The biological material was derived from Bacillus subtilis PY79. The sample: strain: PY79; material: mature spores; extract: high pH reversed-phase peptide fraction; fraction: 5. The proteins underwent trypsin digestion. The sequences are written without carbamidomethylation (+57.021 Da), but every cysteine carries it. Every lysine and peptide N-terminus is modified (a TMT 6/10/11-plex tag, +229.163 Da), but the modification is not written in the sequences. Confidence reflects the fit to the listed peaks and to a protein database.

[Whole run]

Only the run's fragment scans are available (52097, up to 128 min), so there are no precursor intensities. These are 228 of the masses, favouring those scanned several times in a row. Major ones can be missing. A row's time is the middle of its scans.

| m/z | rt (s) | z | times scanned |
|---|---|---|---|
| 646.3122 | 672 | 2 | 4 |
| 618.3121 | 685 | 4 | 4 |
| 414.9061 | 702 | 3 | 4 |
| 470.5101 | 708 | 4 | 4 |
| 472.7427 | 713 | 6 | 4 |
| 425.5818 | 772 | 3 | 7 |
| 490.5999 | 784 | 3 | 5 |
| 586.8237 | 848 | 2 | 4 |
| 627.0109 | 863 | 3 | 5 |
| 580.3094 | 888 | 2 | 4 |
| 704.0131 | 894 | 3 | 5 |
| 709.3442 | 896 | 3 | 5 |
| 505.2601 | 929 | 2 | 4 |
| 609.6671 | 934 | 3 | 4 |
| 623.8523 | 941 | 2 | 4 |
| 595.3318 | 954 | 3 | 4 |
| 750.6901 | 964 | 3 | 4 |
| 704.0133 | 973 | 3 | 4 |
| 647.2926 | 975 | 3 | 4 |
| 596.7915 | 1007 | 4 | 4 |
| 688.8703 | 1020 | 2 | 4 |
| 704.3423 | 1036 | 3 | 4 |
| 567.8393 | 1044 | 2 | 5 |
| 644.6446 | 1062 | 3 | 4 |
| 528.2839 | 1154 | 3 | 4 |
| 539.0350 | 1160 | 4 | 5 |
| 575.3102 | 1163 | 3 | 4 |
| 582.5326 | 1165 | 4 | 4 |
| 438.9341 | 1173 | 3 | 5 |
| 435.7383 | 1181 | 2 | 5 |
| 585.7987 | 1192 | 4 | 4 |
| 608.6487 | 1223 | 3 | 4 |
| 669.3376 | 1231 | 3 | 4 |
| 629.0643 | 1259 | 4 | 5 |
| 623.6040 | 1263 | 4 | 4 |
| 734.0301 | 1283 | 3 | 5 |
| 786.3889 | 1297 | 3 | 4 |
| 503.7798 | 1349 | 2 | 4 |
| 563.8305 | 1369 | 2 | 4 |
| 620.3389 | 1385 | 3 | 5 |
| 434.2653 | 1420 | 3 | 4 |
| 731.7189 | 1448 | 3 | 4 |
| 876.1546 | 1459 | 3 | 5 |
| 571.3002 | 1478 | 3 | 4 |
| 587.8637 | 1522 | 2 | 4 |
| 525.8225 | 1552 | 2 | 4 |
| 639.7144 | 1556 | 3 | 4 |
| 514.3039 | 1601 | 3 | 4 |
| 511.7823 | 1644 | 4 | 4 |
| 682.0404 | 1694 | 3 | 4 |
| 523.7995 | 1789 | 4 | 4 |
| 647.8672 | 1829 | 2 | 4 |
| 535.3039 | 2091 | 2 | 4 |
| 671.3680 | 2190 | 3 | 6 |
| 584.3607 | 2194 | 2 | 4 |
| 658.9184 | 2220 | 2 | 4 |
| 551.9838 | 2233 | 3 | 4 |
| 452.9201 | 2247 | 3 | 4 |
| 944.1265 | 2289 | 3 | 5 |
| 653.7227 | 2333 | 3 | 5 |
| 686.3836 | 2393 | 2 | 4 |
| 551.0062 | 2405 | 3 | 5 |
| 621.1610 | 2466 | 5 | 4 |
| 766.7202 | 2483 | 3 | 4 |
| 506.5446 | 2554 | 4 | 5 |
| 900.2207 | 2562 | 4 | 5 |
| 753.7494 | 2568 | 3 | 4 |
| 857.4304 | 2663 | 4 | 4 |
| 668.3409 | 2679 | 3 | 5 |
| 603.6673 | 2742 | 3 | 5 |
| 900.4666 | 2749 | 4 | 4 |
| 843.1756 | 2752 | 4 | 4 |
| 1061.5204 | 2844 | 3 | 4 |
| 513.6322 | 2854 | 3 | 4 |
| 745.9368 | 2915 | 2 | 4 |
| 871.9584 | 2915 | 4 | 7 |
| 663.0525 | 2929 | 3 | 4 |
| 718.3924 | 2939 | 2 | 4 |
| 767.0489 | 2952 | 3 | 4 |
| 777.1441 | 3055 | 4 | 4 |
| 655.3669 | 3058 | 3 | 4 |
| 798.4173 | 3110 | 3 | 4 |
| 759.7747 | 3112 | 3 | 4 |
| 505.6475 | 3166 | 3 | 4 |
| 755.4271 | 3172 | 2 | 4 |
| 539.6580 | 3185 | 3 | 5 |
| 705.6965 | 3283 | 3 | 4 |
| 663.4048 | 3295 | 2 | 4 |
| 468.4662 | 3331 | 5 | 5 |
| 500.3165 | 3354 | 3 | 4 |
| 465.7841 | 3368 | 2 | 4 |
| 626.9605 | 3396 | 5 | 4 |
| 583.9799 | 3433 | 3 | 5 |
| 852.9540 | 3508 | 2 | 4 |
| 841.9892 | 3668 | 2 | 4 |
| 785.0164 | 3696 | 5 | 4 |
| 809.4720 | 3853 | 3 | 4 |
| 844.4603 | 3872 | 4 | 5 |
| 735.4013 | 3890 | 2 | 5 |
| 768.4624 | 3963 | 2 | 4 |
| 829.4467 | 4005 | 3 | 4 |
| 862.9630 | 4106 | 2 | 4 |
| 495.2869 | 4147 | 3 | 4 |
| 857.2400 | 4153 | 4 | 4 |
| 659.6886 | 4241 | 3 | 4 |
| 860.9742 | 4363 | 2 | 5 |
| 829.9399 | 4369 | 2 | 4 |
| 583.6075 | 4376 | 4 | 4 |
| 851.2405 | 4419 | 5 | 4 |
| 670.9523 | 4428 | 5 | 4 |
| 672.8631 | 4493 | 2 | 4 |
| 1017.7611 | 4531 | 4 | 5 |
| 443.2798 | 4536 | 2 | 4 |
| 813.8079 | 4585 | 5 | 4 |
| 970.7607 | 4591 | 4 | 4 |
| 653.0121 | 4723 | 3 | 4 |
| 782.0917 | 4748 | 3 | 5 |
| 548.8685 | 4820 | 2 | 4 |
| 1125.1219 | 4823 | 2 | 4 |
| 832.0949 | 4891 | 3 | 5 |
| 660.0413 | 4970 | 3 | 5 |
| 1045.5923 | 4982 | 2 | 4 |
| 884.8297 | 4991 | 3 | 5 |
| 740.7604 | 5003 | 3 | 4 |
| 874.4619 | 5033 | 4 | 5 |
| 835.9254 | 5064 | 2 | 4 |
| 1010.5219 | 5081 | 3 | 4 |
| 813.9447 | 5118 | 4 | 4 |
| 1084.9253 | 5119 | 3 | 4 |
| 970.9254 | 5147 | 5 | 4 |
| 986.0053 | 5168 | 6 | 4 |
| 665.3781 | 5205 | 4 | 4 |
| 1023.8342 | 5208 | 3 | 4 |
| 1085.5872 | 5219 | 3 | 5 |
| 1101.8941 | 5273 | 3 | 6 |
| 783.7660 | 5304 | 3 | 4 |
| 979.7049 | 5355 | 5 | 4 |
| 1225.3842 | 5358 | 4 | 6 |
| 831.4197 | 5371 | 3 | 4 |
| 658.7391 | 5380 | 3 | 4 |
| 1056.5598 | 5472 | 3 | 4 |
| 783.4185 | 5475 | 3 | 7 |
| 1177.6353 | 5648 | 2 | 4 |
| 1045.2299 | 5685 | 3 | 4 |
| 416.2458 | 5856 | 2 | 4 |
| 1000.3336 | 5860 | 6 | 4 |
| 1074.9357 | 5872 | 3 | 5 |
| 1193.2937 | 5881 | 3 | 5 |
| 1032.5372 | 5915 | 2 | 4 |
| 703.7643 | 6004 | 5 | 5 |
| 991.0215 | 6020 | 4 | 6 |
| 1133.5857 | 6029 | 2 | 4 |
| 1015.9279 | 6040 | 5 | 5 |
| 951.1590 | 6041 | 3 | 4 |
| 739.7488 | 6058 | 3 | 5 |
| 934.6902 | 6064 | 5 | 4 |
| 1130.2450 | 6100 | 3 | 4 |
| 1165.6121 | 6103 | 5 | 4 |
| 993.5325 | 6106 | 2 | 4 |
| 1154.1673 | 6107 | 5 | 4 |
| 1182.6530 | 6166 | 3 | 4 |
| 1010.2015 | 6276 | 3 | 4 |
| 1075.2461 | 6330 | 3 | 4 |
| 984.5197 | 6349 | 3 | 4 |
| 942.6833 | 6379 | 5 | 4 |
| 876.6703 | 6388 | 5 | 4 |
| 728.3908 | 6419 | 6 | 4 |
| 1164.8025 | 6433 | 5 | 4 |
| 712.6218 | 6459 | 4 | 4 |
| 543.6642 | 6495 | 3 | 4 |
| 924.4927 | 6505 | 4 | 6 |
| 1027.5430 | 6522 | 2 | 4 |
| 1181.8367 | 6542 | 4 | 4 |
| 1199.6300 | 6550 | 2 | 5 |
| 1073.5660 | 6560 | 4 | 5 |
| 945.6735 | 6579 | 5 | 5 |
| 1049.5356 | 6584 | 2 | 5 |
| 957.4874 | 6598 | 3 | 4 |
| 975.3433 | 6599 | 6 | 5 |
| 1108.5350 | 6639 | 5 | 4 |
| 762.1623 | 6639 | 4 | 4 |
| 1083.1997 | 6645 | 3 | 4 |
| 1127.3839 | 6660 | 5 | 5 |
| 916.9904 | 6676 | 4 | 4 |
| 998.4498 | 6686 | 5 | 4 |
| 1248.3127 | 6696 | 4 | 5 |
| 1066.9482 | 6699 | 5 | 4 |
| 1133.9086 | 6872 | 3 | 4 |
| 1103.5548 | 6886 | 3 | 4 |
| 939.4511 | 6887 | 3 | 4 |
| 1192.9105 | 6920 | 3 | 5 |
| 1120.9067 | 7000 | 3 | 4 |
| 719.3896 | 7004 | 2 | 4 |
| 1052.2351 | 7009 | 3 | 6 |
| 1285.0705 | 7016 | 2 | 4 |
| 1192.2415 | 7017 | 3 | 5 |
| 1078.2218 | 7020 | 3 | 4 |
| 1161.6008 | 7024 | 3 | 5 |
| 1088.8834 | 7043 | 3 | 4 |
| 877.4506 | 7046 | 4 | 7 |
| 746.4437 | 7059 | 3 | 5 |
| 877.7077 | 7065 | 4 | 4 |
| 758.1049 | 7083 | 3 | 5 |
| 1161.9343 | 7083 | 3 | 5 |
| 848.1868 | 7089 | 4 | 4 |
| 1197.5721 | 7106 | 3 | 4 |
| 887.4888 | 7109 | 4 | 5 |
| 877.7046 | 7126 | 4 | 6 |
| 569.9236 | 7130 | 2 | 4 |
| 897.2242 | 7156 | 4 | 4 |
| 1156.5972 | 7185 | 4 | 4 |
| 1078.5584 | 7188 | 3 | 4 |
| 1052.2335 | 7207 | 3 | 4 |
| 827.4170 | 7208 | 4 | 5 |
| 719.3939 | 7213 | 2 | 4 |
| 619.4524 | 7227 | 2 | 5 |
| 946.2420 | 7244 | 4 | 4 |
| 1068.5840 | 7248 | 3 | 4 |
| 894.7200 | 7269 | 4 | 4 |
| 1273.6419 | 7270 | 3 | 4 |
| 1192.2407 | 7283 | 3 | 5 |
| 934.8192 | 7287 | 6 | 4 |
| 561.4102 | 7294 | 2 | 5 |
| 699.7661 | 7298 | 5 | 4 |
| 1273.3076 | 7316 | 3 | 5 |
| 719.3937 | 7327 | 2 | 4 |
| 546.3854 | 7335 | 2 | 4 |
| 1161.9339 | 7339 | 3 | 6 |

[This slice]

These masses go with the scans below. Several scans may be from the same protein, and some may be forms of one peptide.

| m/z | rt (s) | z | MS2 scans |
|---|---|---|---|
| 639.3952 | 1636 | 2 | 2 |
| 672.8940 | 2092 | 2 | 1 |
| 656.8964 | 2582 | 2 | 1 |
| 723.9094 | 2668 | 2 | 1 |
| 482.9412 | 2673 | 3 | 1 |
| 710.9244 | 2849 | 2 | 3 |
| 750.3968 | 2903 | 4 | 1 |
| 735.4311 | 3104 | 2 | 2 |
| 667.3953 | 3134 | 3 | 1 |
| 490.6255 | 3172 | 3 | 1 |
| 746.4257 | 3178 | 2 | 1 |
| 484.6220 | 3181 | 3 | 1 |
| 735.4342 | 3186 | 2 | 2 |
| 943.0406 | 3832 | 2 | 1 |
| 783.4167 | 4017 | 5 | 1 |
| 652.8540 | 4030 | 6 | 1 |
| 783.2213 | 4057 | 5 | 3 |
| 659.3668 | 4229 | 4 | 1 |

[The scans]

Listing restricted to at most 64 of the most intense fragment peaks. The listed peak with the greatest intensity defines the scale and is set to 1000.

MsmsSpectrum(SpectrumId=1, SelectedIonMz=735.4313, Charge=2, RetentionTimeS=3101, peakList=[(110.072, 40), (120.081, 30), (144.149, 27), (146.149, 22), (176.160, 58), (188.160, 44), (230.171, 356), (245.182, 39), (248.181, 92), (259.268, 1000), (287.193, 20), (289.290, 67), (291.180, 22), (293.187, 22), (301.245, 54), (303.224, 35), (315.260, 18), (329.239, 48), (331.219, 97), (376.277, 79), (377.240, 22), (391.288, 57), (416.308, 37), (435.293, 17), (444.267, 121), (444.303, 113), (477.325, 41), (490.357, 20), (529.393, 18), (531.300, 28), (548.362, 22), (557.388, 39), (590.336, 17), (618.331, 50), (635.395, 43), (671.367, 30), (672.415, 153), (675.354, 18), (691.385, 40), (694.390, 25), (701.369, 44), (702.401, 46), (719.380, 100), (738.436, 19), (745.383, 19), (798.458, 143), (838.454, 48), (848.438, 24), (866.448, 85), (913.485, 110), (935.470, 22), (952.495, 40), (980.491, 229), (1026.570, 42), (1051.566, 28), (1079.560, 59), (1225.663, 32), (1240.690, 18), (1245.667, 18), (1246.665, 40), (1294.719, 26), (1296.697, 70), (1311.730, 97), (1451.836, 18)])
What it could be:
- TLIDYSATK, firm, 99%
Protein: Uncharacterized oxidoreductase YhxC (yhxC, P40397)
Peak annotations: 230.171 is intact tag, 303.224 is a1, 331.219 is b1, 376.277 is y1, 416.308 is a2, 444.303 is b2, 477.325 is y2, 529.393 is a3, 548.362 is y3, 557.388 is b3, 635.395 is y4, 672.415 is b4, 798.458 is y5, 913.485 is y6, 1026.570 is y7

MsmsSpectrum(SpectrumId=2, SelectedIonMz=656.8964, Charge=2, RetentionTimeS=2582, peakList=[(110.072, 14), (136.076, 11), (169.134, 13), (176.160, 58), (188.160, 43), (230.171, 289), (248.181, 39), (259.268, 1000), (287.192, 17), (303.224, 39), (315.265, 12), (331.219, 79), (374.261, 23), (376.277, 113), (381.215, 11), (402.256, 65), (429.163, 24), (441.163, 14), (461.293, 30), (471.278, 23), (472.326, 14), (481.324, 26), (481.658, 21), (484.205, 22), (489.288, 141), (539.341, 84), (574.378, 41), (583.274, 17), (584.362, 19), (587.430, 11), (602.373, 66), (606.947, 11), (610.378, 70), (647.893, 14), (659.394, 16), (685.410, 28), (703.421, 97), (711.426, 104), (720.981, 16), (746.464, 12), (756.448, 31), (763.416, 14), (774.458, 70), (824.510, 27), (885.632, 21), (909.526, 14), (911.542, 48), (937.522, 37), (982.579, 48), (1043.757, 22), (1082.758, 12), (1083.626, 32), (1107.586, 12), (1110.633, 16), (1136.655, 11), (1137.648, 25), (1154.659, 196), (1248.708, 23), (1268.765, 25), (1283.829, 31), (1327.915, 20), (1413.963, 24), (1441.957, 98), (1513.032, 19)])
What it could be:
- TASITAYK, firm, 99%
Protein: Uncharacterized oxidoreductase YhxC (yhxC, P40397)
Peak annotations: 136.076 is Y immonium, 230.171 is intact tag, 303.224 is a1, 331.219 is b1, 374.261 is a2, 376.277 is y1, 402.256 is b2, 461.293 is a3, 471.278 is b3-H2O, 489.288 is b3, 539.341 is y2, 574.378 is a4, 584.362 is b4-H2O, 602.373 is b4, 610.378 is y3, 647.893 is precursor-H2O²⁺, 685.410 is b5-H2O, 703.421 is b5, 711.426 is y4, 746.464 is a6, 756.448 is b6-H2O, 774.458 is b6, 824.510 is y5, 909.526 is a7, 911.542 is y6, 937.522 is b7, 982.579 is y7

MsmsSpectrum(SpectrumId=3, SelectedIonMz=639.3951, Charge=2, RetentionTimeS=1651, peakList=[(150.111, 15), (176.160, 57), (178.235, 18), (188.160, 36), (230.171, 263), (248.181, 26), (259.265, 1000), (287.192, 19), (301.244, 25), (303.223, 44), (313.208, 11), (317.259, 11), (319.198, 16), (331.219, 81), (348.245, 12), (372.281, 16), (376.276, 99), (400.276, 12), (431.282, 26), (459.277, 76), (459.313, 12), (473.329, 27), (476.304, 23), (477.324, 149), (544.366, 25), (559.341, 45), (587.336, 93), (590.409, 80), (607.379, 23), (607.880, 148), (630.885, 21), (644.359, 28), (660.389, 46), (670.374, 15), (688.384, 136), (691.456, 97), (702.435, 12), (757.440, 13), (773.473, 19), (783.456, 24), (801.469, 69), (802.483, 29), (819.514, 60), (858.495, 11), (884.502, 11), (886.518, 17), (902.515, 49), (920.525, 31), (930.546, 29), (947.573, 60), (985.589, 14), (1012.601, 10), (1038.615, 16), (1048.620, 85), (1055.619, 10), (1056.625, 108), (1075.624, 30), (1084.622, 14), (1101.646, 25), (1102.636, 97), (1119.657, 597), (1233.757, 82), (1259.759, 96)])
What it could be:
- TQQTITK, firm, 99%
Protein: Riboflavin synthase (ribE, P16440)
Peak annotations: 230.171 is intact tag, 303.223 is a1, 331.219 is b1, 376.276 is y1, 431.282 is a2, 459.277 is b2, 459.313 is y2-H2O, 477.324 is y2, 559.341 is a3, 587.336 is b3, 590.409 is y3, 630.885 is precursor-NH3²⁺, 660.389 is a4, 670.374 is b4-H2O, 688.384 is b4, 691.456 is y4, 773.473 is a5, 783.456 is b5-H2O, 801.469 is b5, 802.483 is y5-NH3, 819.514 is y5, 884.502 is b6-H2O, 902.515 is b6, 930.546 is y6-NH3, 947.573 is y6

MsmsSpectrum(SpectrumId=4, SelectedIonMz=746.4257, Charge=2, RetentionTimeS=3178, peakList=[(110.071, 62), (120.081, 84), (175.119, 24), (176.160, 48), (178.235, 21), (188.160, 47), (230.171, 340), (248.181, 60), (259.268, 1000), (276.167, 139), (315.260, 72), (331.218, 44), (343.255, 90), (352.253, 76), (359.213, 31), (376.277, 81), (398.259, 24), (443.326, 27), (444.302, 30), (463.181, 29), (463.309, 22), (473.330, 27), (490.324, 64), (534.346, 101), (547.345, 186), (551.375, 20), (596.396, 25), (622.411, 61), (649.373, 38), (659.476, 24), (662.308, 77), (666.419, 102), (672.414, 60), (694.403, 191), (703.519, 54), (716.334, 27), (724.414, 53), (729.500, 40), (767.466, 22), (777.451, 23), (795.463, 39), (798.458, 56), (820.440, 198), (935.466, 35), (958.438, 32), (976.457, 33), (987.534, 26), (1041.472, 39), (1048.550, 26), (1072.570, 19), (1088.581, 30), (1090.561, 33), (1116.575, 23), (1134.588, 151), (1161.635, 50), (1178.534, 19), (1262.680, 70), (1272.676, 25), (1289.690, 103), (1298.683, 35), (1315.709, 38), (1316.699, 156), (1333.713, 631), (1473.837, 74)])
What it could be:
- TLIDYSATK + a sodium ion in place of a proton (+21.982 Da) (site open), tentative, 40%
- none of these, tentative, 60%
Protein: Uncharacterized oxidoreductase YhxC (yhxC, P40397), if the peptide is right
Peak annotations: 230.171 is intact tag, 331.218 is b1, 376.277 is y1, 444.302 is b2, 694.403 is b4, 798.458 is y5, 935.466 is y6, 1048.550 is y7, 1088.581 is a8, 1116.575 is b8, 1161.635 is y8

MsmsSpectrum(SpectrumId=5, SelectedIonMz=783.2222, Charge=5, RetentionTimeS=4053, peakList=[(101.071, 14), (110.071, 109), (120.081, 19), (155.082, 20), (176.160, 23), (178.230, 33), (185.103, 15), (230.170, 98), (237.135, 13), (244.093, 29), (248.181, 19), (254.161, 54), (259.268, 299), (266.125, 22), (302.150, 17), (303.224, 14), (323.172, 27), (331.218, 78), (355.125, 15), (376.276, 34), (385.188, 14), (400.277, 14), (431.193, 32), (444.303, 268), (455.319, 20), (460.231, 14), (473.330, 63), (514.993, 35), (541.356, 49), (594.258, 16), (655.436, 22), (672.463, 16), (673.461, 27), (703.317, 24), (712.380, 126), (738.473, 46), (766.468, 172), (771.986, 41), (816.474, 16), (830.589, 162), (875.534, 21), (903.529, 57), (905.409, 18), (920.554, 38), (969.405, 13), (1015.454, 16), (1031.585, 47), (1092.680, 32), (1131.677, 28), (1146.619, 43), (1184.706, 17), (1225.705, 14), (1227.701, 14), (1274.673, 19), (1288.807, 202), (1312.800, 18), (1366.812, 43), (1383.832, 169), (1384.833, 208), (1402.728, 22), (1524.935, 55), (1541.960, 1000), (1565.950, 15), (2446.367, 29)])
What it could be:
- TLPPQHQN[Deamidated]QQPGFEYLM[Oxidation]DPRPVFDKPK, fair, 65%
- TLPPQHQN[Deamidated]QQP[Oxidation]GFEYLMDPRPVFDKPK, speculative, 30%
Protein: Uncharacterized oxidoreductase YhxC (yhxC, P40397)
Peak annotations (first sequence): 101.071 is Q immonium, 110.071 is H immonium, 120.081 is F immonium, 155.082 is int(PG), 230.170 is intact tag, 244.093 is int(QN[Deamidated]), 254.161 is int(PR), 266.125 is int(QH), 302.150 is int(PGF), 303.224 is a1, 323.172 is int(PPQ), 331.218 is b1, 376.276 is y1, 431.193 is int(PGFE), 444.303 is b2, 455.319 is y2-H2O, 460.231 is int(PPQH), 473.330 is y2, 541.356 is b3, 594.258 is int(PGFEY), 703.317 is int(PPQHQN[Deamidated]), 712.380 is int(PRPVFD), 738.473 is a5, 766.468 is b5, 830.589 is y3, 875.534 is a6, 903.529 is b6, 1031.585 is b7, 1092.680 is y5, 1146.619 is b8, 1274.673 is b9, 1288.807 is y7, 1402.728 is b10, 1524.935 is y9-NH3, 1541.960 is y9, 2446.367 is y17-CH4SO

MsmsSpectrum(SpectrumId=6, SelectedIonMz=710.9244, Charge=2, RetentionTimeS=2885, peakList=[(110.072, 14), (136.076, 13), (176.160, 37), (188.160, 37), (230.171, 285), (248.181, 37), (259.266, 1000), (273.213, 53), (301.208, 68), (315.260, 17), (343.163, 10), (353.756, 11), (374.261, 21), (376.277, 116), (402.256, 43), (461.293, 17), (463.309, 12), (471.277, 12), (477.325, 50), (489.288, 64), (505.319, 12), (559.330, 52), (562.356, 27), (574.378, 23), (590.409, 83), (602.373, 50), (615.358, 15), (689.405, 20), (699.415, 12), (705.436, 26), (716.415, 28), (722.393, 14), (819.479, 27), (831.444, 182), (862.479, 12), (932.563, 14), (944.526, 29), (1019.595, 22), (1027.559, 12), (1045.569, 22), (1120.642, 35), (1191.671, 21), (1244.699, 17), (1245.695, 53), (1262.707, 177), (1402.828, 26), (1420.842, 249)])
What it could be:
- ATSLNDLTK, firm, 99%
Protein: Riboflavin synthase (ribE, P16440)
Peak annotations: 230.171 is intact tag, 273.213 is a1, 301.208 is b1, 343.163 is int(LND), 374.261 is a2, 376.277 is y1, 402.256 is b2, 461.293 is a3, 471.277 is b3-H2O, 477.325 is y2, 489.288 is b3, 574.378 is a4, 590.409 is y3, 602.373 is b4, 705.436 is y4, 716.415 is b5, 819.479 is y5, 831.444 is b6, 932.563 is y6, 944.526 is b7, 1019.595 is y7, 1027.559 is b8-H2O, 1045.569 is b8, 1120.642 is y8, 1420.842 is precursor
Probable second peptide in the scan: TIDYHWK, charge 2, m/z 710.90; its peaks: 559.330 is b3, 562.356 is y2, 699.415 is y3, 722.393 is b4, 862.479 is y4

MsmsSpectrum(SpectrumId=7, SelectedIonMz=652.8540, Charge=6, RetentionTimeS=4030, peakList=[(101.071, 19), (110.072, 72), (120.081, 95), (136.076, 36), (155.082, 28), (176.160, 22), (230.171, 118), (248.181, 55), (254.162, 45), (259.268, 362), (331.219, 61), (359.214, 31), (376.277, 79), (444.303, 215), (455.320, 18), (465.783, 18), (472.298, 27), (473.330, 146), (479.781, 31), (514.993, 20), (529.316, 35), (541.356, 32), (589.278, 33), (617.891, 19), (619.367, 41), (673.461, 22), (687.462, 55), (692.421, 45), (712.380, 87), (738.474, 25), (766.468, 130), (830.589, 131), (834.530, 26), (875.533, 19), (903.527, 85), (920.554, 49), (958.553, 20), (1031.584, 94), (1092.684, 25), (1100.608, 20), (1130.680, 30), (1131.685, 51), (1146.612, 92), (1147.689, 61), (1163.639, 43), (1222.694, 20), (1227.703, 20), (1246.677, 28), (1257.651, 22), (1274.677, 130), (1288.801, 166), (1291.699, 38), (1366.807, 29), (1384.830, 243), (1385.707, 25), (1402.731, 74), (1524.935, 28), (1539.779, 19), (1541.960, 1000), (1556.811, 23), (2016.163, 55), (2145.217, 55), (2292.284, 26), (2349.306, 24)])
What it could be:
- TLPPQHQN[Deamidated]QQPGFEYLM[Oxidation]DPRPVFDKPK, good, 95%
Protein: Uncharacterized oxidoreductase YhxC (yhxC, P40397)
Peak annotations: 101.071 is Q immonium, 110.072 is H immonium, 120.081 is F immonium, 136.076 is Y immonium, 155.082 is int(PG), 230.171 is intact tag, 254.162 is int(PR), 331.219 is b1, 376.277 is y1, 444.303 is b2, 455.320 is y2-H2O, 473.330 is y2, 541.356 is b3, 712.380 is int(PRPVFD), 738.474 is a5, 766.468 is b5, 830.589 is y3, 875.533 is a6, 903.527 is b6, 1031.584 is b7, 1092.684 is y5, 1146.612 is b8, 1246.677 is y17-H2O²⁺, 1257.651 is b9-NH3, 1274.677 is b9, 1288.801 is y7, 1385.707 is b10-NH3, 1402.731 is b10, 1524.935 is y9-NH3, 1539.779 is b12-NH3, 1541.960 is y9, 1556.811 is b12, 2016.163 is y13-CH4SO, 2145.217 is y14-CH4SO, 2292.284 is y15-CH4SO, 2349.306 is y16-CH4SO

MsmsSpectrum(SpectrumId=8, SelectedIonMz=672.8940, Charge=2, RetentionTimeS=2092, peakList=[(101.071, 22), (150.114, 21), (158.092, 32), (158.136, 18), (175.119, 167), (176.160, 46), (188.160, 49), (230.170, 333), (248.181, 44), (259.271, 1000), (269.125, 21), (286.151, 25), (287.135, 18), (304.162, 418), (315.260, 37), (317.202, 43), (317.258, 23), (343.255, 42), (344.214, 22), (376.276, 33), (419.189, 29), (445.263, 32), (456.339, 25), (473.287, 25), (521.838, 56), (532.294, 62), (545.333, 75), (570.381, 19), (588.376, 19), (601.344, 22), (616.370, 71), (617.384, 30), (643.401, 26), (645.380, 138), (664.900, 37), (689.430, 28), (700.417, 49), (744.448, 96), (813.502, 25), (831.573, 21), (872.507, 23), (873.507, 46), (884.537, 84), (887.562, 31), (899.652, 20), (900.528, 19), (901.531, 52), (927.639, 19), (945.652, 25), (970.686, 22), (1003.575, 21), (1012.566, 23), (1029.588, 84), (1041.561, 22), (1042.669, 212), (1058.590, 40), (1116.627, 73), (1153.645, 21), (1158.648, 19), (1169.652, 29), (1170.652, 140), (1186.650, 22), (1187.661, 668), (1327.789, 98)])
What it could be:
- SQSLVQQGIR, firm, 99%
Protein: Uncharacterized oxidoreductase YhxC (yhxC, P40397)
Peak annotations: 101.071 is Q immonium, 158.092 is y1-NH3, 175.119 is y1, 230.170 is intact tag, 317.202 is b1, 445.263 is b2, 473.287 is y4, 532.294 is b3, 601.344 is y5, 617.384 is a4, 645.380 is b4, 700.417 is y6, 744.448 is b5, 813.502 is y7, 872.507 is b6, 900.528 is y8, 1153.645 is b9-NH3

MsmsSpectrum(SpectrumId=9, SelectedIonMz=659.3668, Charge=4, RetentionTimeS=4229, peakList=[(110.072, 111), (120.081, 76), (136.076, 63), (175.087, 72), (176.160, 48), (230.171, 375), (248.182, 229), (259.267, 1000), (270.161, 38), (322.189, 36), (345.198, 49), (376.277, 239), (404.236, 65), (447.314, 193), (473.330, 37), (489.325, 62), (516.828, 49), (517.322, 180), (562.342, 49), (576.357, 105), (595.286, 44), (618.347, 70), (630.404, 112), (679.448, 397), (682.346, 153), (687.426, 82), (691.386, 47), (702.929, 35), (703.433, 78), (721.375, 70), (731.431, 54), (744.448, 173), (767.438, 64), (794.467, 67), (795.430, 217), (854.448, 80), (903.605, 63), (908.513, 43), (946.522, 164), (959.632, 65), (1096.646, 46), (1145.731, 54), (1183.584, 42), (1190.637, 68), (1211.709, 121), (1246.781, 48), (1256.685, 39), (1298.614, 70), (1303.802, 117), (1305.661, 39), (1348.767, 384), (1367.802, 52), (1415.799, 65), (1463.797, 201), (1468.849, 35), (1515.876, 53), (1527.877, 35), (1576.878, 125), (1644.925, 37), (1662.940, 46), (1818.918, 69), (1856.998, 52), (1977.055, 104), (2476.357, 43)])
What it could be:
- M[Oxidation]FTGIIEETGTIESM[Oxidation]KK, good, 90%
Protein: Riboflavin synthase (ribE, P16440)
Peak annotations: 120.081 is F immonium, 230.171 is intact tag, 376.277 is y1, 618.347 is b4-CH4SO, 682.346 is b4, 731.431 is b5-CH4SO, 767.438 is a5, 795.430 is b5, 903.605 is y4-CH4SO, 908.513 is b6, 1096.646 is y5, 1145.731 is y6-CH4SO, 1246.781 is y7-CH4SO, 1303.802 is y8-CH4SO, 1367.802 is y8, 1468.849 is y9, 1662.940 is y11-CH4SO
Probable second peptide in the scan: FTQDTVFDDFRK, charge 3, m/z 659.69; its peaks: 679.448 is y3, 721.375 is b4, 1183.584 is b8, 1256.685 is y8, 1298.614 is b9

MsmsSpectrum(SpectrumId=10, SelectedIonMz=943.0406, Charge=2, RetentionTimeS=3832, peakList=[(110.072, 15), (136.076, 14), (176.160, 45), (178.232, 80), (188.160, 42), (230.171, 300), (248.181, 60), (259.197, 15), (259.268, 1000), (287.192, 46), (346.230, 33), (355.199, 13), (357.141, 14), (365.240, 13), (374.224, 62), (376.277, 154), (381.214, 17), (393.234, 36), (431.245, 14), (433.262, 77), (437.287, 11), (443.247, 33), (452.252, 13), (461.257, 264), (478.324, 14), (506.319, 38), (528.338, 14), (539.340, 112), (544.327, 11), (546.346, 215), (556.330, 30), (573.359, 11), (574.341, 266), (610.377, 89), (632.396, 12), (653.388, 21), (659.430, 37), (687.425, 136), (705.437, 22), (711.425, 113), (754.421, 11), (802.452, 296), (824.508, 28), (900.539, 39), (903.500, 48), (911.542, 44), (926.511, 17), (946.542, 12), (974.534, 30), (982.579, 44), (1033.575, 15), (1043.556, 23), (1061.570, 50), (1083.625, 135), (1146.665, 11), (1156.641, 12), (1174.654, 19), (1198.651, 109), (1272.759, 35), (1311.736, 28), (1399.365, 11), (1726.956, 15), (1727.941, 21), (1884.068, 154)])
Compared with scan 2, the neutral mass is about 572.29 Da heavier. Recurring here: scan 2's y1, y2, y3, y4, y5, y6 and y7. Moved by the same mass: scan 2's b1 to 903.500 (b7 here), b2 to 974.534 (b8 here), b3 to 1061.570 (b9 here), b4 to 1174.654 (b10 here).
What it could be:
- GSSIIN[Deamidated]TASITAYK, firm, 99%
Protein: Uncharacterized oxidoreductase YhxC (yhxC, P40397)
Peak annotations: 136.076 is Y immonium, 230.171 is intact tag, 259.197 is a1, 287.192 is b1, 346.230 is a2, 374.224 is b2, 376.277 is y1, 433.262 is a3, 443.247 is b3-H2O, 461.257 is b3, 539.340 is y2, 546.346 is a4, 556.330 is b4-H2O, 574.341 is b4, 610.377 is y3, 659.430 is a5, 687.425 is b5, 711.425 is y4, 802.452 is b6, 824.508 is y5, 903.500 is b7, 911.542 is y6, 946.542 is a8, 974.534 is b8, 982.579 is y7, 1033.575 is a9, 1043.556 is b9-H2O, 1061.570 is b9, 1083.625 is y8, 1146.665 is a10, 1156.641 is b10-H2O, 1174.654 is b10, 1198.651 is y9, 1311.736 is y10

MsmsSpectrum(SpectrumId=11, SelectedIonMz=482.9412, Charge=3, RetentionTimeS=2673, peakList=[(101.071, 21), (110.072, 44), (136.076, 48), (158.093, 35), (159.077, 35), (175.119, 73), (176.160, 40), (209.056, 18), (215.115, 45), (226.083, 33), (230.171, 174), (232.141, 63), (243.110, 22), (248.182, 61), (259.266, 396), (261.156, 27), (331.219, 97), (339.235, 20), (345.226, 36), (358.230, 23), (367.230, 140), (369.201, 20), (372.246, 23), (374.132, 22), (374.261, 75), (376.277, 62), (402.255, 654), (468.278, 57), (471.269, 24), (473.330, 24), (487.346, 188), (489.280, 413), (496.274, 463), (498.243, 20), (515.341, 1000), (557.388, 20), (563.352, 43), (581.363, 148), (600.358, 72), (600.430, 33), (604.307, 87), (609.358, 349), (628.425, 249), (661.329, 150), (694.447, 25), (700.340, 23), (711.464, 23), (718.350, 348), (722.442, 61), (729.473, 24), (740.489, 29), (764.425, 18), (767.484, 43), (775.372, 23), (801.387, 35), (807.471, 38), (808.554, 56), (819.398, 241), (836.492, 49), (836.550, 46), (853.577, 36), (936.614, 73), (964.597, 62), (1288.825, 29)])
What it could be:
- TAIITGGDSGIGR, firm, 98%
Protein: Uncharacterized oxidoreductase YhxC (yhxC, P40397)
Peak annotations: 158.093 is y1-NH3, 159.077 is int(TG), 175.119 is y1, 215.115 is y2-NH3, 230.171 is intact tag, 232.141 is y2, 331.219 is b1, 345.226 is y3, 374.261 is a2, 402.255 is b2, 471.269 is y5-H2O, 487.346 is a3, 489.280 is y5, 515.341 is b3, 600.430 is a4, 604.307 is y6, 628.425 is b4, 661.329 is y7, 700.340 is y8-H2O, 711.464 is b5-H2O, 718.350 is y8, 729.473 is b5, 801.387 is y9-H2O, 819.398 is y9

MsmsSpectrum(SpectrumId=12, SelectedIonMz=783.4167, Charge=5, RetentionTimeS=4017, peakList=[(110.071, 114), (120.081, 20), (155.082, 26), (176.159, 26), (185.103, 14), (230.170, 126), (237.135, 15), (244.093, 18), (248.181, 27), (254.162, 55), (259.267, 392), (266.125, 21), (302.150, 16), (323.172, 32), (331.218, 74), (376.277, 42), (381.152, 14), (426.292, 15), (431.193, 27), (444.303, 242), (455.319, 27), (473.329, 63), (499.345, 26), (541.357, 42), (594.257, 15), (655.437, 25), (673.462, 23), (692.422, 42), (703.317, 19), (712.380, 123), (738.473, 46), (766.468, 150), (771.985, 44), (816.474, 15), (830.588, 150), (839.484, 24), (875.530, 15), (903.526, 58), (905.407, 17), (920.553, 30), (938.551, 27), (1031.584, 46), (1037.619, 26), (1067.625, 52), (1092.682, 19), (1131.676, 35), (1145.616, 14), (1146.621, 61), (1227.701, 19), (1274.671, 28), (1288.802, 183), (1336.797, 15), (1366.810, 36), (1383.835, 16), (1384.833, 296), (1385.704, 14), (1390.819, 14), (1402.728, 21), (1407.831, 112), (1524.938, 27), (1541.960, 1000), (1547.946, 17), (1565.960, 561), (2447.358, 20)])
What it could be:
- TLPPQHQN[Deamidated]QQPGFEYLM[Oxidation]DPRPVFDKPK as its M+1 isotope, fair, 80%
- none of these, speculative, 20%
Protein: Uncharacterized oxidoreductase YhxC (yhxC, P40397), if the peptide is right
Peak annotations: 110.071 is H immonium, 120.081 is F immonium, 155.082 is int(PG), 230.170 is intact tag, 244.093 is int(QN[Deamidated]), 254.162 is int(PR), 266.125 is int(QH), 302.150 is int(PGF), 323.172 is int(PPQ), 331.218 is b1, 376.277 is y1, 381.152 is int(HQN[Deamidated]), 426.292 is b2-H2O, 431.193 is int(PGFE), 444.303 is b2, 455.319 is y2-H2O, 473.329 is y2, 541.357 is b3, 594.257 is int(PGFEY), 703.317 is int(PPQHQN[Deamidated]), 712.380 is int(PRPVFD), 738.473 is a5, 766.468 is b5, 830.588 is y3, 875.530 is a6, 903.526 is b6, 1031.584 is b7, 1092.682 is y5, 1146.621 is b8, 1274.671 is b9, 1288.802 is y7, 1385.704 is b10-NH3, 1402.728 is b10, 1524.938 is y9-NH3, 1541.960 is y9

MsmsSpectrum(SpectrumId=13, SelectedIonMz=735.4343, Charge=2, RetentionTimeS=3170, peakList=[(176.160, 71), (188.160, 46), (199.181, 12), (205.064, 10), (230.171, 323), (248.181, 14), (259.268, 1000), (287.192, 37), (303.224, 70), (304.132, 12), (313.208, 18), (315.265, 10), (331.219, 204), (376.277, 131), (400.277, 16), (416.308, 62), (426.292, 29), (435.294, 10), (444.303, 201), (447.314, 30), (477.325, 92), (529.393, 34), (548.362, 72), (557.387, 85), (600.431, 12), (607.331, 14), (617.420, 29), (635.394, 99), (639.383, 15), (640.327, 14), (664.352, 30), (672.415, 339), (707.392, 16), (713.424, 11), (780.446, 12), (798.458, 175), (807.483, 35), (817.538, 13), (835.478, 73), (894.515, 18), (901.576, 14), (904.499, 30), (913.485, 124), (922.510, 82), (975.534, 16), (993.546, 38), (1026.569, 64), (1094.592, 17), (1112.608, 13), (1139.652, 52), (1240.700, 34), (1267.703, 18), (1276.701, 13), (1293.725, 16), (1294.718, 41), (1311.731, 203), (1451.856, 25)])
The same precursor as scan 1. Shared peaks include that scan's b4, y1, y2, y3, y4, y5, y6 and y7.
What it could be:
- TLIDYSATK, firm, 99%
Protein: Uncharacterized oxidoreductase YhxC (yhxC, P40397)
Peak annotations: 230.171 is intact tag, 303.224 is a1, 331.219 is b1, 376.277 is y1, 416.308 is a2, 426.292 is b2-H2O, 444.303 is b2, 477.325 is y2, 529.393 is a3, 548.362 is y3, 557.387 is b3, 635.394 is y4, 672.415 is b4, 780.446 is y5-H2O, 798.458 is y5, 807.483 is a5, 835.478 is b5, 894.515 is a6, 904.499 is b6-H2O, 913.485 is y6, 922.510 is b6, 975.534 is b7-H2O, 993.546 is b7, 1026.569 is y7, 1094.592 is b8, 1139.652 is y8

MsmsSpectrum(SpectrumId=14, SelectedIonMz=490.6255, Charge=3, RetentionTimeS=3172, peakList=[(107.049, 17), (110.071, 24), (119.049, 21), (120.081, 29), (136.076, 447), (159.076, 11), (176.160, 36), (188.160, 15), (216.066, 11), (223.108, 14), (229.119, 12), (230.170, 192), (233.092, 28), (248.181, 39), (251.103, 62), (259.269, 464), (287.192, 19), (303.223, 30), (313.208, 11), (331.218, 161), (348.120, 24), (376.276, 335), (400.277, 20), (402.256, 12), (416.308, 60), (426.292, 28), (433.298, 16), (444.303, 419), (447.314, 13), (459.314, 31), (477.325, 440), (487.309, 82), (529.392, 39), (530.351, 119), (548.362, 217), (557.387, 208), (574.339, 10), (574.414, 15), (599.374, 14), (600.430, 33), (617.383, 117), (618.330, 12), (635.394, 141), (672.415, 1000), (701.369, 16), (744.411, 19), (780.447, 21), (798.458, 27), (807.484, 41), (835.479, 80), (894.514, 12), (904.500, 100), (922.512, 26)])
The same neutral mass as scan 13, in a different charge state and at about the same time. Shared peaks include that scan's b4, b5, b6, y1, y2, y3, y4 and y5.
What it could be:
- TLIDYSATK, firm, 99%
Protein: Uncharacterized oxidoreductase YhxC (yhxC, P40397)
Peak annotations: 136.076 is Y immonium, 159.076 is int(SA), 223.108 is int(YS-CO), 229.119 is int(ID), 230.170 is intact tag, 233.092 is int(YS-H2O), 251.103 is int(YS), 303.223 is a1, 331.218 is b1, 376.276 is y1, 416.308 is a2, 426.292 is b2-H2O, 444.303 is b2, 459.314 is y2-H2O, 477.325 is y2, 529.392 is a3, 530.351 is y3-H2O, 548.362 is y3, 557.387 is b3, 617.383 is y4-H2O, 635.394 is y4, 672.415 is b4, 780.447 is y5-H2O, 798.458 is y5, 807.484 is a5, 835.479 is b5, 894.514 is a6, 904.500 is b6-H2O, 922.512 is b6

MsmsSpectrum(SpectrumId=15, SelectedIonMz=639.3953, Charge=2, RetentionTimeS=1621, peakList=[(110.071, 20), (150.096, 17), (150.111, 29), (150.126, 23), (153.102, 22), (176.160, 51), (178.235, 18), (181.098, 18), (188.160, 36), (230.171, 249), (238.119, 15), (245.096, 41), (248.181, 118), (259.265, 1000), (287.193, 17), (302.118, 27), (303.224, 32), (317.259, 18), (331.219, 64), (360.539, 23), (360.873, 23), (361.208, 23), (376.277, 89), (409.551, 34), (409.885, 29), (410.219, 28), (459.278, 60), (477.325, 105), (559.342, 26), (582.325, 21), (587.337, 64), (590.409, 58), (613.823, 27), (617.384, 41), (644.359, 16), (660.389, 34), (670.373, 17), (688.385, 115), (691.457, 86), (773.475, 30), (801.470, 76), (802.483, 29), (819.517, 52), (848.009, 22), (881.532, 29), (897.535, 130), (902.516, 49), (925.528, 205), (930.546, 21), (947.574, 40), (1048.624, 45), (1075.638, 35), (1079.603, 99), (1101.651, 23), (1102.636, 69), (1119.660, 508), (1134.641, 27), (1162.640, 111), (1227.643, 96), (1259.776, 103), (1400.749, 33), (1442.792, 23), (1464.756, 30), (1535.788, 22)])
Same precursor as scan 3. Shared peaks include that scan's b5, b6, y1, y2, y3, y4, y5 and y6.
What it could be:
- TQQTITK, firm, 99%
Protein: Riboflavin synthase (ribE, P16440)
Peak annotations: 230.171 is intact tag, 303.224 is a1, 331.219 is b1, 376.277 is y1, 459.278 is b2, 477.325 is y2, 559.342 is a3, 587.337 is b3, 590.409 is y3, 660.389 is a4, 670.373 is b4-H2O, 688.385 is b4, 691.457 is y4, 773.475 is a5, 801.470 is b5, 802.483 is y5-NH3, 819.517 is y5, 902.516 is b6, 930.546 is y6-NH3, 947.574 is y6

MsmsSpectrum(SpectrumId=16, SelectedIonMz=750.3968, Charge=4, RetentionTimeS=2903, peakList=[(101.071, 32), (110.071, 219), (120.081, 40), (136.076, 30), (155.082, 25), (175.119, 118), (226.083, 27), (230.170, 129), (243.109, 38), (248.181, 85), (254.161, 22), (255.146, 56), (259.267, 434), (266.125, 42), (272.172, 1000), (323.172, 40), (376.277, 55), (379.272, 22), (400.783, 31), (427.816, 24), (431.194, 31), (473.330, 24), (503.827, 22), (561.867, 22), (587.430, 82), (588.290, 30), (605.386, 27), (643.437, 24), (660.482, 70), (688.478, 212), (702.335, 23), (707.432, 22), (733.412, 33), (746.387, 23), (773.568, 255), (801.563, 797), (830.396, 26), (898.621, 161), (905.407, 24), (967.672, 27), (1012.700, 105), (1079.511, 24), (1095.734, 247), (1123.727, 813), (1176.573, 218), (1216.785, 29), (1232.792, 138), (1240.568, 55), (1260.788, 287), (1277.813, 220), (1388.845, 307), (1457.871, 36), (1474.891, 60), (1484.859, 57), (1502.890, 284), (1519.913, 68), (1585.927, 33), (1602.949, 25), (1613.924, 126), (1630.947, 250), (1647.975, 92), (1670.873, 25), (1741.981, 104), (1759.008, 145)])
What it could be:
- KTLPPQHQNQQPGFEYLM[Oxidation]DPR, good, 85%
- KTLPPQHQNQQP[Oxidation]GFEYLMDPR, speculative, 15%
Protein: Uncharacterized oxidoreductase YhxC (yhxC, P40397)
Peak annotations (first sequence): 101.071 is Q immonium, 110.071 is H immonium, 120.081 is F immonium, 136.076 is Y immonium, 155.082 is int(PG), 175.119 is y1, 230.170 is intact tag, 243.109 is int(QN), 254.161 is y2-H2O, 255.146 is y2-NH3, 266.125 is int(QH), 272.172 is y2, 323.172 is int(PPQ), 431.194 is int(PGFE), 587.430 is b1, 588.290 is int(PPQHQ), 660.482 is a2, 688.478 is b2, 702.335 is int(PPQHQN), 746.387 is y6-CH4SO, 773.568 is a3, 801.563 is b3, 898.621 is b4, 1095.734 is a6, 1123.727 is b6, 1176.573 is y10-CH4SO, 1232.792 is a7, 1240.568 is y10, 1260.788 is b7, 1388.845 is b8, 1474.891 is a9, 1502.890 is b9, 1602.949 is a10, 1613.924 is b10-NH3, 1630.947 is b10, 1741.981 is b11-NH3, 1759.008 is b11

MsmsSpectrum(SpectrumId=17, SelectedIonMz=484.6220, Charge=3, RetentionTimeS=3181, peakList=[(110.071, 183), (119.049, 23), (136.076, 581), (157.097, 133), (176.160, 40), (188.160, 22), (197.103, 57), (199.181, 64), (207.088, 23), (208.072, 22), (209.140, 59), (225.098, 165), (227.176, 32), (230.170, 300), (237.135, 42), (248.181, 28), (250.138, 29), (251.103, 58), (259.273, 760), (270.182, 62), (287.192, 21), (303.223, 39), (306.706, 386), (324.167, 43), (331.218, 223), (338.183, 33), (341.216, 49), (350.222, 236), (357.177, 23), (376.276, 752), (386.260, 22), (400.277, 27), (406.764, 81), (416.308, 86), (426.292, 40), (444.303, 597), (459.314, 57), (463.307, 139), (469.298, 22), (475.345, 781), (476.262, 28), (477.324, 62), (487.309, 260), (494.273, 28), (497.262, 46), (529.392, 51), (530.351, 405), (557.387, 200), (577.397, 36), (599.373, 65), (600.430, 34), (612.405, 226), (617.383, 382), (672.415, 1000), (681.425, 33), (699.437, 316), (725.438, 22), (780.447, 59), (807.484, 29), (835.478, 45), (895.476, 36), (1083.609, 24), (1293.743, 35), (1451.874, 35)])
Against scan 1, the neutral mass is about 18.00 Da lighter. Recurring here: scan 1's b1, b2, b3, b4 and y1. Shifted by that mass: that scan's y2 to 459.314, y3 to 530.351, y4 to 617.383, y5 to 780.447, y6 to 895.476.
What it could be:
- TLIDYSAT[Dehydrated]K, fair, 65%
- TLIDYS[Dehydrated]ATK, speculative, 10%
- none of these, speculative, 25%
Protein: Uncharacterized oxidoreductase YhxC (yhxC, P40397), if the peptide is right
Peak annotations (first sequence): 136.076 is Y immonium, 199.181 is int(LI-CO), 227.176 is int(LI), 230.170 is intact tag, 251.103 is int(YS), 303.223 is a1, 331.218 is b1, 376.276 is y1, 416.308 is a2, 426.292 is b2-H2O, 444.303 is b2, 459.314 is y2, 529.392 is a3, 530.351 is y3, 557.387 is b3, 599.373 is y4-H2O, 617.383 is y4, 672.415 is b4, 780.447 is y5, 807.484 is a5, 835.478 is b5, 895.476 is y6

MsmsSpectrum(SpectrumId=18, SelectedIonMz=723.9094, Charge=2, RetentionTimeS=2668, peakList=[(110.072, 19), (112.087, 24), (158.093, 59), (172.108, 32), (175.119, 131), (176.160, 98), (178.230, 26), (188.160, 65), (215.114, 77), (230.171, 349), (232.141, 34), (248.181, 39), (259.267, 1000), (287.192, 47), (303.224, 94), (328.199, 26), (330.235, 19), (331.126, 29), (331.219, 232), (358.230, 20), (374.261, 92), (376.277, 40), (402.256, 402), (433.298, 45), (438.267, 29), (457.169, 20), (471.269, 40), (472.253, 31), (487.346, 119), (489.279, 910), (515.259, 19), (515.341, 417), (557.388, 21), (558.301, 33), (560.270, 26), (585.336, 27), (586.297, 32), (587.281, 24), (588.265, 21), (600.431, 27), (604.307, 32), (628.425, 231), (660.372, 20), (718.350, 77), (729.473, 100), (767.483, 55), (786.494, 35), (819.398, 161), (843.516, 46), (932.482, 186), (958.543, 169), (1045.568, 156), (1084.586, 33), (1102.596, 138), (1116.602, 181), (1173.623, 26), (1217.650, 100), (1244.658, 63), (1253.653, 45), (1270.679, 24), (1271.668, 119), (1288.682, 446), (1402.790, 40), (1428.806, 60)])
The same neutral mass as scan 11, in a different charge state and at about the same time. Shared peaks include that scan's b4, b5, y1, y2, y5, y6, y8 and y9.
What it could be:
- TAIITGGDSGIGR, firm, 99%
Protein: Uncharacterized oxidoreductase YhxC (yhxC, P40397)
Peak annotations: 112.087 is R-NH3 immonium, 158.093 is y1-NH3, 175.119 is y1, 215.114 is y2-NH3, 230.171 is intact tag, 232.141 is y2, 303.224 is a1, 328.199 is y3-NH3, 331.126 is int(TGGD), 331.219 is b1, 374.261 is a2, 402.256 is b2, 471.269 is y5-H2O, 472.253 is y5-NH3, 487.346 is a3, 489.279 is y5, 515.341 is b3, 586.297 is y6-H2O, 587.281 is y6-NH3, 600.431 is a4, 604.307 is y6, 628.425 is b4, 718.350 is y8, 729.473 is b5, 786.494 is b6, 819.398 is y9, 843.516 is b7, 932.482 is y10, 958.543 is b8, 1045.568 is b9, 1084.586 is b10-H2O, 1102.596 is b10, 1116.602 is y12

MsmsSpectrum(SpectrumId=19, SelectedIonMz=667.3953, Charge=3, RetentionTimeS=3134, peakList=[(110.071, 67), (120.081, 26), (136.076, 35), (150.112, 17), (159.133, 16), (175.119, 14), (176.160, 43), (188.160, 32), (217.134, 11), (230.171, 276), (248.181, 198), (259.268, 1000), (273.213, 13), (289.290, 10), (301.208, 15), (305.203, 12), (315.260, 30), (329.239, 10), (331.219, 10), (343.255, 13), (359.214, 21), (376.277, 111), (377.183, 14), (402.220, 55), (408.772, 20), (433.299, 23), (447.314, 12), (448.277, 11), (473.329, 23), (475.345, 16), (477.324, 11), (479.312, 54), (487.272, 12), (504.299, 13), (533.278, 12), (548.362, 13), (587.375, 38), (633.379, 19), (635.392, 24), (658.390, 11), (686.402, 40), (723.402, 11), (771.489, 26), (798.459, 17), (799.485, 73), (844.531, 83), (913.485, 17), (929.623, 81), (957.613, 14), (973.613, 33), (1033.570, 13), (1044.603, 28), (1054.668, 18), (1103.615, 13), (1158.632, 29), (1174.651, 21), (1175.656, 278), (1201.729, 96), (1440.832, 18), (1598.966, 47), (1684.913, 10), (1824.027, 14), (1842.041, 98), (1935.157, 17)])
What it could be:
- GN[Deamidated]KTLIDYSATK as its M+1 isotope, good, 85%
- none of these, speculative, 15%
Protein: Uncharacterized oxidoreductase YhxC (yhxC, P40397)
Peak annotations: 136.076 is Y immonium, 230.171 is intact tag, 376.277 is y1, 402.220 is b2, 477.324 is y2, 548.362 is y3, 635.392 is y4, 798.459 is y5, 799.485 is y10²⁺, 913.485 is y6, 973.613 is b5, 1201.729 is b7

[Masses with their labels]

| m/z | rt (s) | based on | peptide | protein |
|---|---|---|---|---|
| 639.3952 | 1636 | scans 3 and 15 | TQQTITK | ribE |
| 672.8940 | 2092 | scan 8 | SQSLVQQGIR | yhxC |
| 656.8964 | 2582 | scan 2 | TASITAYK | yhxC |
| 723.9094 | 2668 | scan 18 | TAIITGGDSGIGR | yhxC |
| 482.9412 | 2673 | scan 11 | TAIITGGDSGIGR | yhxC |
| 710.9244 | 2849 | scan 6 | ATSLNDLTK | ribE |
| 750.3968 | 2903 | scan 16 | KTLPPQHQNQQPGFEYLM[Oxidation]DPR (site uncertain) | yhxC |
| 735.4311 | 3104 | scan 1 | TLIDYSATK | yhxC |
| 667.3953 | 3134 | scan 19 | GN[Deamidated]KTLIDYSATK as its M+1 isotope | yhxC |
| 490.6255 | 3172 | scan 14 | TLIDYSATK | yhxC |
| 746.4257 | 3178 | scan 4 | TLIDYSATK + a sodium ion in place of a proton (+21.982 Da) (site open) (only a guess) | yhxC, if the peptide is right |
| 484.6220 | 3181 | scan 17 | TLIDYSAT[Dehydrated]K (uncertain) | yhxC, if the peptide is right |
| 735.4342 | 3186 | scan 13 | TLIDYSATK | yhxC |
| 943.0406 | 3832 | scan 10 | GSSIIN[Deamidated]TASITAYK | yhxC |
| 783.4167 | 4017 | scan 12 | TLPPQHQN[Deamidated]QQPGFEYLM[Oxidation]DPRPVFDKPK as its M+1 isotope (uncertain) | yhxC, if the peptide is right |
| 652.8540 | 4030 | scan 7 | TLPPQHQN[Deamidated]QQPGFEYLM[Oxidation]DPRPVFDKPK | yhxC |
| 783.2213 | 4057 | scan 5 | TLPPQHQN[Deamidated]QQPGFEYLM[Oxidation]DPRPVFDKPK (site uncertain) | yhxC |
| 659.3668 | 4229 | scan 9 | M[Oxidation]FTGIIEETGTIESM[Oxidation]KK | ribE |

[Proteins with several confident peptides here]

- Scans 1, 2, 5, 7, 8, 10, 11, 13, 14, 16, 18 and 19: 8 peptides of Uncharacterized oxidoreductase YhxC (yhxC, P40397). These scans cover residues 7-34, 43-55, 169-194 and 205-214 of its 285 residues. Scans 4, 12 and 17 may belong here too.
- Scans 3, 6, 9 and 15: 3 peptides of Riboflavin synthase (ribE, P16440). These scans cover residues 1-17, 69-77 and 201-207 of its 215 residues.